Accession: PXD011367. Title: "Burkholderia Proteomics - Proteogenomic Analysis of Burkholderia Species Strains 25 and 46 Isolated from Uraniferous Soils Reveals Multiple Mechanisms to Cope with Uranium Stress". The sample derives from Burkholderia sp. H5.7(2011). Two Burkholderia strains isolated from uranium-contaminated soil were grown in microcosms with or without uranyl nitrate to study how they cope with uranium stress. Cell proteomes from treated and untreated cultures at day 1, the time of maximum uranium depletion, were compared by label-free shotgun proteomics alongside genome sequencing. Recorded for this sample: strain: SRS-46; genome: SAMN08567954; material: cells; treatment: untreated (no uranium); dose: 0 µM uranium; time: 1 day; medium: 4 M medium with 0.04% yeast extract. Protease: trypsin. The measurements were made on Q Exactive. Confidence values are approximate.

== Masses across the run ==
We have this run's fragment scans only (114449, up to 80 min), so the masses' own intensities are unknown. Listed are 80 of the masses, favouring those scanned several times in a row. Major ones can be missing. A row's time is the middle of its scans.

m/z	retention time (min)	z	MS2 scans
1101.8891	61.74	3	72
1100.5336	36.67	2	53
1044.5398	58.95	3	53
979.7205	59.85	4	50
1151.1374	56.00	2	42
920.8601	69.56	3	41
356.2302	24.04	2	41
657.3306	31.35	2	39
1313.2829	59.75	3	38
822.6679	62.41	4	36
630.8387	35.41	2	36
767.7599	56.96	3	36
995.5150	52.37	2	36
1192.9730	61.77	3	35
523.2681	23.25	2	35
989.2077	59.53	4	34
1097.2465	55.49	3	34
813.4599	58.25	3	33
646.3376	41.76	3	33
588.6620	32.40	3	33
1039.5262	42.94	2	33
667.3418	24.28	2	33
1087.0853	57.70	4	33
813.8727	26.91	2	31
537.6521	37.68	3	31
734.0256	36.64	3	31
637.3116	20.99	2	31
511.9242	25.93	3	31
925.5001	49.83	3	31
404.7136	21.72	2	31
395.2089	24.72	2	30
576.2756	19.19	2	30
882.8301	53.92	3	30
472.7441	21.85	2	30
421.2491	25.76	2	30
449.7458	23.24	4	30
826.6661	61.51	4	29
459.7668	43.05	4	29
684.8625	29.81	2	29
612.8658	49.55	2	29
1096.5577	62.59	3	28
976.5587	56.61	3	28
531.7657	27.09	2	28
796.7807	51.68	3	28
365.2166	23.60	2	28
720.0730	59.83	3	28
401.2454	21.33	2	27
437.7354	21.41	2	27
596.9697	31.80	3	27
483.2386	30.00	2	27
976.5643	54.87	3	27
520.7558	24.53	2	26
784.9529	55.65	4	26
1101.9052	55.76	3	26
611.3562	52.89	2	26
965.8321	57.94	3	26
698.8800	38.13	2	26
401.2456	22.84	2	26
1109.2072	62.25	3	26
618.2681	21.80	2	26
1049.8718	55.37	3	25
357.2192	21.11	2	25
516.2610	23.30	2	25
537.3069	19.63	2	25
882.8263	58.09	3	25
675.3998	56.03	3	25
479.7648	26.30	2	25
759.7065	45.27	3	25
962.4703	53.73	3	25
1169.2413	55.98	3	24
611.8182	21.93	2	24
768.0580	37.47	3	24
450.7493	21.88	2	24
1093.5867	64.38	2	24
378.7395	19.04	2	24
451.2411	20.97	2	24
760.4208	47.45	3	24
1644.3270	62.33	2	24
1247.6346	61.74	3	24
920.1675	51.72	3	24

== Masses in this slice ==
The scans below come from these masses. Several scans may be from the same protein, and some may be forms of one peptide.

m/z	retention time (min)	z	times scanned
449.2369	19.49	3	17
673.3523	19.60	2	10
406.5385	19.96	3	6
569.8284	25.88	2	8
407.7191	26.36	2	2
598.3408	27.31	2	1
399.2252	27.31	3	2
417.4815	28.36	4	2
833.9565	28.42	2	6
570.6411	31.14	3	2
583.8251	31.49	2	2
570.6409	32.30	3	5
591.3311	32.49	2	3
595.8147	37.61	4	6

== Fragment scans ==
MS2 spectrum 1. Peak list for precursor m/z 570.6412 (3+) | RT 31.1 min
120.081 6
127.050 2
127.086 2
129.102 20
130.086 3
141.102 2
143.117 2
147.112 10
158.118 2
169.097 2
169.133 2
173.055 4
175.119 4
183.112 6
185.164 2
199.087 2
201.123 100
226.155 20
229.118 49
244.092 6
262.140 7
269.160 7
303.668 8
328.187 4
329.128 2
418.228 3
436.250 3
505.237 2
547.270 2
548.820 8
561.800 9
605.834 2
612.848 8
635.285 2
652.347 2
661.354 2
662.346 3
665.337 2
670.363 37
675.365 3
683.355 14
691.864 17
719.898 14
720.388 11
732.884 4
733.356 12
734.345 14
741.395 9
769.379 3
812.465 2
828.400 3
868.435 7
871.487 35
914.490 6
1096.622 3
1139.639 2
Fragment matches: -
Peptide call: no confident match

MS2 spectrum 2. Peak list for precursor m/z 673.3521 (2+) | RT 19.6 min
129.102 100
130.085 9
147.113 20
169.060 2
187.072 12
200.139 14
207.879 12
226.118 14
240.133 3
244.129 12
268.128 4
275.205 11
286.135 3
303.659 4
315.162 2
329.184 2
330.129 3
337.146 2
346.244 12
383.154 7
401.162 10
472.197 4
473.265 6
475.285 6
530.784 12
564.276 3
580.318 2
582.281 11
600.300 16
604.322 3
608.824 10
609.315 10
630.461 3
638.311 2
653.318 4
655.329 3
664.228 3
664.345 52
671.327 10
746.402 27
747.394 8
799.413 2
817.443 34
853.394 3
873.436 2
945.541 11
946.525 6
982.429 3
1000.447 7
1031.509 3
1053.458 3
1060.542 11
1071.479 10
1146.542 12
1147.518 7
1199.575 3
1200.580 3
Fragment matches: y1 (147.113); y2 (275.205); y3 (346.244); y4 (475.285); y5 (604.322); y7 (746.402); y8 (817.443); y9 (945.541); y9++ (473.265); y10 (1060.542); y10++ (530.784); y11++ (580.318); y12++ (608.824); b2 (187.072); b3 (286.135); b4 (401.162); b6 (600.300); b7 (671.327); b10 (1000.447); b11 (1071.479); b12 (1199.575); y1-H2O (129.102); y1-NH3 (130.085); y6-H2O++ (329.184); y8-H2O (799.413); b2-H2O (169.060); b3-H2O (268.128); b4-H2O (383.154); b6-H2O (582.281); b7-H2O (653.318); b9-H2O (853.394); b10-H2O (982.429); b11-H2O (1053.458); prec-H2O++ (664.345); int(KA) (200.139); int(DK) (244.129); int(DKA) (315.162); int(AEE) (330.129); b12 isotope (1200.580)
Peptide call: EGVDKAAAEEAKK, probability 99%
Source protein: Large ribosomal subunit protein bL12 (rplL, A0A104EZI5, Burkholderia ubonensis)

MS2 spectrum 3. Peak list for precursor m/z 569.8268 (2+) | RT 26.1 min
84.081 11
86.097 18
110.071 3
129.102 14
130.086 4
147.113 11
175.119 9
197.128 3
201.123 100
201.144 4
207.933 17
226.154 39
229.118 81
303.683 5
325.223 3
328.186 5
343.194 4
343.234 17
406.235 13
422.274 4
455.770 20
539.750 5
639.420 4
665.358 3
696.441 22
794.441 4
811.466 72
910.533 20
Fragment matches: y1 (147.113); y3 (343.234); y6 (639.420); y7 (696.441); y8 (811.466); y8++ (406.235); y9 (910.533); y9++ (455.770); b2 (229.118); b3 (328.186); y1-H2O (129.102); y1-NH3 (130.086); y3-H2O (325.223); y8-NH3 (794.441); a2 (201.123); int(PV) (197.128); int(PK) (226.154); int(PKPV) (422.274); K-NH3 immonium (84.081); L/I immonium (86.097)
Peptide call: DLVDGAPKPVK, probability 99%
Source protein: Large ribosomal subunit protein bL12 (rplL, A0A104EZI5, Burkholderia ubonensis)

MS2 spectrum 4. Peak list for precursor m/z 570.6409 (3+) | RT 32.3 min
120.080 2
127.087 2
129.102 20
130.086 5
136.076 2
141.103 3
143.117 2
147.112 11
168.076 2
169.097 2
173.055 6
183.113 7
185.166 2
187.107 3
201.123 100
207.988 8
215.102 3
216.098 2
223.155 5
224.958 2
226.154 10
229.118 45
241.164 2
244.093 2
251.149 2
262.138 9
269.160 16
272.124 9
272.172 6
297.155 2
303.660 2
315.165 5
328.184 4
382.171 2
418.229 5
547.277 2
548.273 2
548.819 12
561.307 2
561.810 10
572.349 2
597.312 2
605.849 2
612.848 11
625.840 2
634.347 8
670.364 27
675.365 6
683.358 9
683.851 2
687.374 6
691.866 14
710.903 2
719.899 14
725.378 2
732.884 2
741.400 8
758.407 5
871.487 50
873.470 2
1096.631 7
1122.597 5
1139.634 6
Fragment matches: -
Peptide call: not identified

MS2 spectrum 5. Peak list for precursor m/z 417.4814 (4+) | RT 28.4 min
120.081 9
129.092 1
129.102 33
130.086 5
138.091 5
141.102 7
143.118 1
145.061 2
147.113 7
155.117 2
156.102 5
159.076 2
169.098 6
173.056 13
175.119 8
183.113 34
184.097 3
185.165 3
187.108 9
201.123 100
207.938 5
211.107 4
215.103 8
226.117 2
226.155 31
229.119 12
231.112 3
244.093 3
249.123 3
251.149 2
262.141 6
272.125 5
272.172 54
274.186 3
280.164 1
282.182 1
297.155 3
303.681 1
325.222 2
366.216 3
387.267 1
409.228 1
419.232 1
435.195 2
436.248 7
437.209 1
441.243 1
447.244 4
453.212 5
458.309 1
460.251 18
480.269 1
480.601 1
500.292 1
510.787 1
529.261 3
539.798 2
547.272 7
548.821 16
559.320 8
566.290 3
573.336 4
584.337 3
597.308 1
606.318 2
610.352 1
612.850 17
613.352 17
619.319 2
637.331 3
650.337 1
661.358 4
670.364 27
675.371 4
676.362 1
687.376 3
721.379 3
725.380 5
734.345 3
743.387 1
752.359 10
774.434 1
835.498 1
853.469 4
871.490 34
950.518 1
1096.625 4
Against scan 3, this peptide measures about 528.26 Da heavier. The peaks in common include scan 3's b2 and y1. Moved by the same mass, divided by the ion's charge: that scan's y3 to 871.490 (y8 here), y8++ to 670.364 (y13++ here).
Fragment matches: y1 (147.113); y2 (262.141); y5 (547.272); y6 (675.371); y7 (774.434); y8 (871.490); y8++ (436.248); y9++ (500.292); y10 (1096.625); y10++ (548.821); y10+++ (366.216); y11++ (584.337); y12++ (612.850); y13++ (670.364); y14+++ (480.269); b2 (229.119); b9++ (447.244); y1-H2O (129.102); y1-NH3 (130.086); y5-H2O (529.261); y8-H2O (853.469); y13-H2O++ (661.358); b2-H2O (211.107); a2 (201.123); int(AP-CO) (141.102); int(DG-CO) (145.061); int(AP) (169.098); int(DG) (173.056); int(VD-CO) (187.108); int(VD) (215.103); int(GAP) (226.117); int(PK) (226.155); int(DGA) (244.093); int(VDG) (272.125); int(KPV) (325.222); int(PVKEGV) (610.352); y14+++ isotope (480.601); y12++ isotope (613.352)
Peptide call: DLVDGAPKPVKEGVDK, probability 99%
Source protein: Large ribosomal subunit protein bL12 (rplL, A0A104EZI5, Burkholderia ubonensis)

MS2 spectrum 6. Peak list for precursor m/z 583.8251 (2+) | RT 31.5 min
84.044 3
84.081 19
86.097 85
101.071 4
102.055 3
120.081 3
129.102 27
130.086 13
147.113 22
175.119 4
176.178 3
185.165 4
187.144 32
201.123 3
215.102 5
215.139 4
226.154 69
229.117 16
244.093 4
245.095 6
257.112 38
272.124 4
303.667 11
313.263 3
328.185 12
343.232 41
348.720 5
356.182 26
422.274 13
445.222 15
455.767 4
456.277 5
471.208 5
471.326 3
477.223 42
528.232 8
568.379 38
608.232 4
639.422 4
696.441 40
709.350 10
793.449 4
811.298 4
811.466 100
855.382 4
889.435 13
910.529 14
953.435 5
Against scan 3, the neutral mass is about 28.00 Da heavier. The peaks in common include scan 3's y1, y3, y6, y7, y8, y9 and y9++. Shifted by that mass: that scan's b2 to 257.112, b3 to 356.182.
Fragment matches: y1 (147.113); y3 (343.232); y4 (471.326); y5 (568.379); y6 (639.422); y7 (696.441); y7++ (348.720); y8 (811.466); y9 (910.529); y9++ (455.767); b2 (257.112); b3 (356.182); b4 (471.208); b5 (528.232); y1-H2O (129.102); y1-NH3 (130.086); y8-H2O (793.449); a2 (229.117); a3 (328.185); int(VD) (215.102); int(PK) (226.154); int(DGA) (244.093); int(VDG) (272.124); int(PKPV) (422.274); K-NH3 immonium (84.081); L/I immonium (86.097)
Peptide call: [Formyl]-DLVDGAPKPVK, probability 85%
Source protein: Large ribosomal subunit protein bL12 (rplL, A0A104EZI5, Burkholderia ubonensis)

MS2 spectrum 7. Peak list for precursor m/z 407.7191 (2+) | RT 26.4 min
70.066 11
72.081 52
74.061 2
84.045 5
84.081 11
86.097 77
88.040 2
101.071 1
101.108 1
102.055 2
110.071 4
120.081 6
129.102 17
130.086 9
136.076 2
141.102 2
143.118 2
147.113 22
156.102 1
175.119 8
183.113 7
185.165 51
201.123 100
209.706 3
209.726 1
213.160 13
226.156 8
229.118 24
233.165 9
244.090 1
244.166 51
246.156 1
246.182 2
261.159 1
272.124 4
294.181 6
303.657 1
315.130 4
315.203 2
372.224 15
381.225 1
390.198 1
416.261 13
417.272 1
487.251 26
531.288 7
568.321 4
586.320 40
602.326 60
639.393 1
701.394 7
Relative to scan 3, the neutral mass is about 324.22 Da lighter. The peaks in common include that scan's b2 and y1. Moved by the same mass: that scan's y6 to 315.203 (y3 here), y7 to 372.224 (y4 here), y8 to 487.251 (y5 here), y9 to 586.320 (y6 here).
Fragment matches: y1 (147.113); y2 (244.166); y3 (315.203); y4 (372.224); y5 (487.251); y6 (586.320); b2 (229.118); y1-H2O (129.102); y1-NH3 (130.086); y2-H2O (226.156); a1 (88.040); a2 (201.123); int(LV-CO) (185.165); int(LV) (213.160); int(VDG) (272.124); P immonium (70.066); V immonium (72.081); K-NH3 immonium (84.081); L/I immonium (86.097); K immonium (101.108)
Peptide call: DLVDGAPK, probability 99%
Source protein: Large ribosomal subunit protein bL12 (rplL, A0A104EZI5, Burkholderia ubonensis)

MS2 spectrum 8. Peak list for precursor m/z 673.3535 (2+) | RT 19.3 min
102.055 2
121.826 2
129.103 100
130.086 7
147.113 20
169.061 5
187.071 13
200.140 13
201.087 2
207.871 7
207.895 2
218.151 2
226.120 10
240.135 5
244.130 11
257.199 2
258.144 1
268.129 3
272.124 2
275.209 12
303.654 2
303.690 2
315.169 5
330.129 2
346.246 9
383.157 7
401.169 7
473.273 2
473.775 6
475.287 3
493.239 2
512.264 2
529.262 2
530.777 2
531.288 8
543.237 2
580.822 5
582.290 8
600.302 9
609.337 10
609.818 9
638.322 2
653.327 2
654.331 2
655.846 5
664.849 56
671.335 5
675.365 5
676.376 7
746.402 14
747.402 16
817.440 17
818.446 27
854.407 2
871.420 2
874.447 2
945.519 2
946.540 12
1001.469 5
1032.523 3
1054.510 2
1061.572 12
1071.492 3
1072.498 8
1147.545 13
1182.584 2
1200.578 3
The same precursor as scan 2 and at about the same time. Recurring here: scan 2's y1, y2, y3, y4, y7, y8, y9++ and y10++.
Fragment matches: y1 (147.113); y2 (275.209); y3 (346.246); y4 (475.287); y6 (675.365); y7 (746.402); y8 (817.440); y9 (945.519); y9++ (473.273); y10++ (530.777); b2 (187.071); b4 (401.169); b5 (529.262); b6 (600.302); b7 (671.335); b9 (871.420); b11 (1071.492); y1-H2O (129.103); y1-NH3 (130.086); y2-H2O (257.199); b2-H2O (169.061); b3-H2O (268.129); b4-H2O (383.157); b6-H2O (582.290); b7-H2O (653.327); b12-NH3 (1182.584); a1 (102.055); a3 (258.144); prec-NH3++ (664.849); int(GVD) (272.124); int(DKA) (315.169); int(AEE) (330.129)
Peptide call: EGVDKAAAEEAKK, probability 99%
Source protein: Large ribosomal subunit protein bL12 (rplL, A0A104EZI5, Burkholderia ubonensis)

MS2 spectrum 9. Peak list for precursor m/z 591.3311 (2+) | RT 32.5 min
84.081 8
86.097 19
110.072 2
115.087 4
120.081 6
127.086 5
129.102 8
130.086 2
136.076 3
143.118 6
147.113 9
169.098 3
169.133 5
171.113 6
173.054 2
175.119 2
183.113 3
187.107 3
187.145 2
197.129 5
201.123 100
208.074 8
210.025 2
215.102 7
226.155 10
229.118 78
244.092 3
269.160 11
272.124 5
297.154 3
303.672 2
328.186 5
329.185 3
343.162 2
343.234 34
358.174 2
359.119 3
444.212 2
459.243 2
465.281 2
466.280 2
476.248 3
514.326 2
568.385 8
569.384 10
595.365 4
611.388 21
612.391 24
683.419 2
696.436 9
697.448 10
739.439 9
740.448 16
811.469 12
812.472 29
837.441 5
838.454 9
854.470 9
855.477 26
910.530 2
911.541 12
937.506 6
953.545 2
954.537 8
Compared with scan 3, this peptide measures about 43.01 Da heavier. Shared peaks include scan 3's b2, b3, y1 and y3. Shifted by that mass: scan 3's y7 to 739.439, y8 to 854.470, y9 to 953.545.
Fragment matches: y1 (147.113); y3 (343.234); y4 (514.326); y5 (611.388); y7 (739.439); y8 (854.470); y9 (953.545); b2 (229.118); b3 (328.186); y1-H2O (129.102); y1-NH3 (130.086); y8-NH3 (837.441); a2 (201.123); int(AP) (169.098); int(PV-CO) (169.133); int(DG) (173.054); int(VD-CO) (187.107); int(PV) (197.129); int(VD) (215.102); int(DGA) (244.092); int(PK[Carbamyl]) (269.160); int(VDG) (272.124); int(VDGA) (343.162); int(PK[Carbamyl]PV) (465.281); K-NH3 immonium (84.081); L/I immonium (86.097)
Peptide call: DLVDGAPK[Carbamyl]PVK, probability 90%
Source protein: Large ribosomal subunit protein bL12 (rplL, A0A104EZI5, Burkholderia ubonensis)

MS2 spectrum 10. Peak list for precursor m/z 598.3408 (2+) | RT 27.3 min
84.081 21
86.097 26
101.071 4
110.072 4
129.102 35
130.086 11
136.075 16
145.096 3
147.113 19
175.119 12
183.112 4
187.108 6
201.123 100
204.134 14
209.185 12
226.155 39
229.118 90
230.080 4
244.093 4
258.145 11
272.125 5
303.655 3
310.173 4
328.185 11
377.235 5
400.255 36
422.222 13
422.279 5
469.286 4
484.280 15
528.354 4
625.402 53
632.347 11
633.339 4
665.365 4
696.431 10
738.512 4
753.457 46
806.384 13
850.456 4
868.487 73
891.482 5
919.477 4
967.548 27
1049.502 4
Fragment matches: -
Peptide call: not identified

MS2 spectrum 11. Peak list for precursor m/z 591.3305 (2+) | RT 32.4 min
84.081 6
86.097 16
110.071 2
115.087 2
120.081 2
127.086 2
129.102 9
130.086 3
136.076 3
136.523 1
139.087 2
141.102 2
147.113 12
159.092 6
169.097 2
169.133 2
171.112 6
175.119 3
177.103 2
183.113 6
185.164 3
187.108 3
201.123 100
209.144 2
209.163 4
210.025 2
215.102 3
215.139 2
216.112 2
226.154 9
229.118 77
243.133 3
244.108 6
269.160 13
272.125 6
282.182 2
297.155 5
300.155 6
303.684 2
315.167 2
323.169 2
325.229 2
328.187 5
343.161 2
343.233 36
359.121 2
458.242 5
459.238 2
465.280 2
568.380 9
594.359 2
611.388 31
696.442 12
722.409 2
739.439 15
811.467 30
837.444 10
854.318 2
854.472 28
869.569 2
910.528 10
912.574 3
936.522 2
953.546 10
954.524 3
The same precursor as scan 9 and at about the same time. Shared peaks include that scan's b2, b3, y1, y3, y5, y7, y8 and y9.
Fragment matches: y1 (147.113); y3 (343.233); y5 (611.388); y7 (739.439); y8 (854.472); y9 (953.546); b2 (229.118); b3 (328.187); y1-H2O (129.102); y1-NH3 (130.086); y5-NH3 (594.359); y8-NH3 (837.444); y9-NH3 (936.522); a2 (201.123); int(AP-CO) (141.102); int(AP) (169.097); int(VD-CO) (187.108); int(VD) (215.102); int(PK[Carbamyl]) (269.160); int(VDG) (272.125); int(VDGA) (343.161); int(PK[Carbamyl]PV) (465.280); K-NH3 immonium (84.081); L/I immonium (86.097)
Peptide call: DLVDGAPK[Carbamyl]PVK, probability 90%
Source protein: Large ribosomal subunit protein bL12 (rplL, A0A104EZI5, Burkholderia ubonensis)

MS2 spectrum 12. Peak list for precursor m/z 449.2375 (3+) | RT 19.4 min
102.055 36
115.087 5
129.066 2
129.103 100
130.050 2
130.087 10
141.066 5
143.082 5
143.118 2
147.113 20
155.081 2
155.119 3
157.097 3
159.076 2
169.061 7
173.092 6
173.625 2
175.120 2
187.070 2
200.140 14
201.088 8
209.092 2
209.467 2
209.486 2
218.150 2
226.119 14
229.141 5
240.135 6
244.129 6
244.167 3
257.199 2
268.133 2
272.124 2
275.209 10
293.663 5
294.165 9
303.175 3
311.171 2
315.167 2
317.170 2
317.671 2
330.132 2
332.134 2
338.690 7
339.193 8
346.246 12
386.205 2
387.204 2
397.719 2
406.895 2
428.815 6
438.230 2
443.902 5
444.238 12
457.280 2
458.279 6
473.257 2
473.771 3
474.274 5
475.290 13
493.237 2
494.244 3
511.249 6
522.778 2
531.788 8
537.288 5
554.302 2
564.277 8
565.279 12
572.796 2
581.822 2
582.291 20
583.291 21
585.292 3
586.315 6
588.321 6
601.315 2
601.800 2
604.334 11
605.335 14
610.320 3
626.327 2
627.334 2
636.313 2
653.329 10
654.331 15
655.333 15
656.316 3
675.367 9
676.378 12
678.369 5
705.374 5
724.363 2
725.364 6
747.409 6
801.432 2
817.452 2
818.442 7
The same neutral mass as scan 2, in a different charge state and at about the same time. Shared peaks include scan 2's b2, y1, y2, y3, y4, y5 and y8.
Fragment matches: y1 (147.113); y2 (275.209); y3 (346.246); y3++ (173.625); y4 (475.290); y5 (604.334); y6 (675.367); y8 (817.452); b2 (187.070); y1-H2O (129.103); y1-NH3 (130.087); y2-H2O (257.199); y4-H2O (457.280); y4-H2O++ (229.141); y5-H2O (586.315); y5-H2O++ (293.663); b2-H2O (169.061); b3-H2O (268.133); b5-H2O (511.249); b6-H2O (582.291); b7-H2O (653.329); b8-H2O (724.363); a1 (102.055); a2 (159.076); int(GVD) (272.124); int(DKA) (315.167); int(AEE) (330.132); int(DKAA) (386.205)
Peptide call: EGVDKAAAEEAKK, probability 99%
Source protein: Large ribosomal subunit protein bL12 (rplL, A0A104EZI5, Burkholderia ubonensis)

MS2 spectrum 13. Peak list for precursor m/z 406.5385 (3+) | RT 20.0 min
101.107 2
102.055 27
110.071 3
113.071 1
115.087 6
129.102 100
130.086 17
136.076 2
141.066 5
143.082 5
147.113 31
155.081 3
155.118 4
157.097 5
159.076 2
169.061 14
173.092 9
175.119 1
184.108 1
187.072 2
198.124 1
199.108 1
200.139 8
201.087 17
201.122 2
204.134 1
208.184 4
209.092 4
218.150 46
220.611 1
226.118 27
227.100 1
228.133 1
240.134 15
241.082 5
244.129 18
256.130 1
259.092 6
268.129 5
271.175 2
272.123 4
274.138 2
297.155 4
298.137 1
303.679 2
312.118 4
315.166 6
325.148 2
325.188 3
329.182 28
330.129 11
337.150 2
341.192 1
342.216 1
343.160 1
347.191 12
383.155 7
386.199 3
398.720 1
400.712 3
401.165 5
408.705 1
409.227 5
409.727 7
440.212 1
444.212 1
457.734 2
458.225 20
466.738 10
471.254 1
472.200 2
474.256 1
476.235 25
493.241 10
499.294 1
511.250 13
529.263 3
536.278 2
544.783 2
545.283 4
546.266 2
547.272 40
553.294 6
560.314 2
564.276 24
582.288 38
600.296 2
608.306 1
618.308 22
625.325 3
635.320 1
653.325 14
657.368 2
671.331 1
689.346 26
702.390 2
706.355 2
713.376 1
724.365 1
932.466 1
Against scan 2, this peptide measures about 128.10 Da lighter. The peaks in common include that scan's b2, b4, b6, b7 and y1. Moved by the same mass: that scan's y3 to 218.150 (y2 here), y4 to 347.191 (y3 here), y5 to 476.235 (y4 here), y7 to 618.308 (y6 here), y8 to 689.346 (y7 here).
Fragment matches: y1 (147.113); y2 (218.150); y3 (347.191); y4 (476.235); y5 (547.272); y5++ (274.138); y6 (618.308); y7 (689.346); y8++ (409.227); y9 (932.466); y9++ (466.738); y11++ (544.783); b2 (187.072); b4 (401.165); b5 (529.263); b6 (600.296); b7 (671.331); y1-H2O (129.102); y1-NH3 (130.086); y2-H2O (200.139); y2-NH3 (201.122); y3-H2O (329.182); y4-H2O (458.225); y8-NH3++ (400.712); y9-H2O++ (457.734); b2-H2O (169.061); b3-H2O (268.129); b4-H2O (383.155); b5-H2O (511.250); b5-H2O++ (256.130); b6-H2O (582.288); b7-H2O (653.325); b8-H2O (724.365); a1 (102.055); a2 (159.076); int(AA-CO) (115.087); int(AA) (143.082); int(GV) (157.097); int(AE-CO) (173.092); int(AE) (201.087); int(EE-H2O) (241.082); int(DK) (244.129); int(EE) (259.092); int(KAA) (271.175); int(GVD) (272.123); int(AEE-H2O) (312.118); int(DKA) (315.166); int(AEE) (330.129); int(KAAA) (342.216); int(AAAE) (343.160); K immonium (101.107)
Peptide call: EGVDKAAAEEAK, probability 99%
Source protein: Large ribosomal subunit protein bL12 (rplL, A0A104EZI5, Burkholderia ubonensis)

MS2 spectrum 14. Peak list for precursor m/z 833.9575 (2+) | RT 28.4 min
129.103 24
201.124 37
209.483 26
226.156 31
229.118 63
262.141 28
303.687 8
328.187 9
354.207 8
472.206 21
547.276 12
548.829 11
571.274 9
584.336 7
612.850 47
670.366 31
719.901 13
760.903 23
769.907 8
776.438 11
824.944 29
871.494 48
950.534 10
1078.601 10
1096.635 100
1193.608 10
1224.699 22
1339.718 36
Same neutral mass as scan 5, at another charge and at about the same time. Shared peaks include that scan's y2, y5, y8, y10, y10++, y11++, y12++ and y13++.
Fragment matches: y2 (262.141); y5 (547.276); y8 (871.494); y10 (1096.635); y10++ (548.829); y11++ (584.336); y12 (1224.699); y12++ (612.850); y13 (1339.718); y13++ (670.366); y14++ (719.901); y15++ (776.438); b2 (229.118); b3 (328.187); b6 (571.274); b15++ (760.903); y1-H2O (129.103); a2 (201.124); prec-H2O++ (824.944); int(PK) (226.156)
Peptide call: DLVDGAPKPVKEGVDK, probability 99%
Source protein: Large ribosomal subunit protein bL12 (rplL, A0A104EZI5, Burkholderia ubonensis)

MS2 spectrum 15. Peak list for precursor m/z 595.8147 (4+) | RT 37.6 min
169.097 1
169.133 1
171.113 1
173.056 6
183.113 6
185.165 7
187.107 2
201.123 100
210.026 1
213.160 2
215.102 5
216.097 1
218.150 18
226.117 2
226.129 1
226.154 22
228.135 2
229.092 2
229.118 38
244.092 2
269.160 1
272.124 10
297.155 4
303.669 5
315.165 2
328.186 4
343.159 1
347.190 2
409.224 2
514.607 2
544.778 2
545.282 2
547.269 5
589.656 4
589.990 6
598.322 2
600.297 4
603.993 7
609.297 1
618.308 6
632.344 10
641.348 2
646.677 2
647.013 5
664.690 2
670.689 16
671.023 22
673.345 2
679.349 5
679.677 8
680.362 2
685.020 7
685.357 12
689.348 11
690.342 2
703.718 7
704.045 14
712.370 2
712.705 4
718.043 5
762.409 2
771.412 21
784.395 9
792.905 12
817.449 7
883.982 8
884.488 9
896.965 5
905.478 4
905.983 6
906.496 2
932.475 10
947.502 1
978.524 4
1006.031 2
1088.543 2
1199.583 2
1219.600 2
Compared with scan 14, the neutral mass is about 713.33 Da heavier. The peaks in common include scan 14's b2 and b3. Moved by the same mass, divided by the ion's charge: scan 14's y10++ to 905.478 (y17++ here).
Fragment matches: y2 (218.150); y3 (347.190); y5 (547.269); y6 (618.308); y7 (689.348); y8 (817.449); y8++ (409.224); y9 (932.475); y11 (1088.543); y11++ (544.778); y12++ (609.297); y13++ (673.345); y15++ (771.412); y15+++ (514.607); y17++ (905.478); y17+++ (603.993); y19+++ (646.677); y20+++ (685.020); y21+++ (718.043); b2 (229.118); b3 (328.186); y6-H2O (600.297); y12-H2O (1199.583); y15-H2O++ (762.409); y17-NH3++ (896.965); a2 (201.123); int(AP) (169.097); int(DG) (173.056); int(LV-CO) (185.165); int(VD-CO) (187.107); int(LV) (213.160); int(VD) (215.102); int(GAP) (226.117); int(DGA) (244.092); int(PK[Carbamyl]) (269.160); int(VDG) (272.124); int(KEG-H2O) (297.155); int(KEG) (315.165); int(VDGA) (343.159); y11++ isotope (545.282); y19+++ isotope (647.013); y20+++ isotope (685.357); y17++ isotope (905.983)
Peptide call: DLVDGAPK[Carbamyl]PVKEGVDKAAAEEAK, probability 70%
Source protein: Large ribosomal subunit protein bL12 (rplL, A0A104EZI5, Burkholderia ubonensis), if the peptide is right

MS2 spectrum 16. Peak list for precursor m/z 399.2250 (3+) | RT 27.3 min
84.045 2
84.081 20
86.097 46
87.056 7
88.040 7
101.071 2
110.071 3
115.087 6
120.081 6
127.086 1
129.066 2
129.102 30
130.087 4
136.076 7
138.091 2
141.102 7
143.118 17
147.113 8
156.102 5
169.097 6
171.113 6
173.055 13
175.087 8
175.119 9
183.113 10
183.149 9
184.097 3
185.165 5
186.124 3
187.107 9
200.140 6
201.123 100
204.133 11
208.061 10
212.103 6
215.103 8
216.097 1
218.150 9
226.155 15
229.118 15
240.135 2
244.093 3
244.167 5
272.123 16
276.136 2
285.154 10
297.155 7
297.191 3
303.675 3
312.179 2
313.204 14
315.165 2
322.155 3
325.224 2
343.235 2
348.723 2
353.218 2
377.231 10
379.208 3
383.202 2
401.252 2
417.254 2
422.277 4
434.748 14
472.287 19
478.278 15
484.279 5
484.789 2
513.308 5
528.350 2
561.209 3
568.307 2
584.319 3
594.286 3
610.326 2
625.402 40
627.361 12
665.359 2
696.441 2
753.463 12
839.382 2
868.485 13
Relative to scan 3, this peptide measures about 57.01 Da heavier. Recurring here: scan 3's b2, y1 and y3. Shifted by that mass, divided by the ion's charge: that scan's y6 to 696.441, y7 to 753.463, y8 to 868.485, y8++ to 434.748, y9++ to 484.279.
Fragment matches: y1 (147.113); y3 (343.235); y4 (528.350); y5 (625.402); y5++ (313.204); y6 (696.441); y6++ (348.723); y7 (753.463); y7++ (377.231); y8 (868.485); y8++ (434.748); y9++ (484.279); b2 (229.118); y1-H2O (129.102); y1-NH3 (130.087); y3-H2O (325.224); a1 (88.040); a2 (201.123); int(GA-CO) (101.071); int(GA) (129.066); int(AP-CO) (141.102); int(AP) (169.097); int(DG) (173.055); int(VD-CO) (187.107); int(VD) (215.103); int(DGA) (244.093); int(VDG) (272.123); K-NH3 immonium (84.081); L/I immonium (86.097)
Peptide call: DLVDGAPK[Carbamidomethyl]PVK, probability 90%
Source protein: Large ribosomal subunit protein bL12 (rplL, A0A104EZI5, Burkholderia ubonensis)

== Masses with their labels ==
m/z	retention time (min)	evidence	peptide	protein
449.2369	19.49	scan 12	EGVDKAAAEEAKK	rplL
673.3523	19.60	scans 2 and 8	EGVDKAAAEEAKK	rplL
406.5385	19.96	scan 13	EGVDKAAAEEAK	rplL
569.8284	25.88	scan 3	DLVDGAPKPVK	rplL
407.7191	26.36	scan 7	DLVDGAPK	rplL
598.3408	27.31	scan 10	unknown	-
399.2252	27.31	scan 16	DLVDGAPK[Carbamidomethyl]PVK	rplL
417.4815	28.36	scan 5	DLVDGAPKPVKEGVDK	rplL
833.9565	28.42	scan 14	DLVDGAPKPVKEGVDK	rplL
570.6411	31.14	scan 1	unknown	-
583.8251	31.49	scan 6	[Formyl]-DLVDGAPKPVK	rplL
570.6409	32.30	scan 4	unknown	-
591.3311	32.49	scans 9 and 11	DLVDGAPK[Carbamyl]PVK	rplL
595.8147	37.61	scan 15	DLVDGAPK[Carbamyl]PVKEGVDKAAAEEAK (uncertain)	rplL, if the peptide is right

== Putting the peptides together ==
- Scans 2, 3, 5, 6, 7, 8, 9, 11, 12, 13, 14 and 16: 5 peptides of Large ribosomal subunit protein bL12 (rplL, A0A104EZI5, Burkholderia ubonensis). These scans cover residues 89-112 of its 124 residues. Scan 15 may belong here too.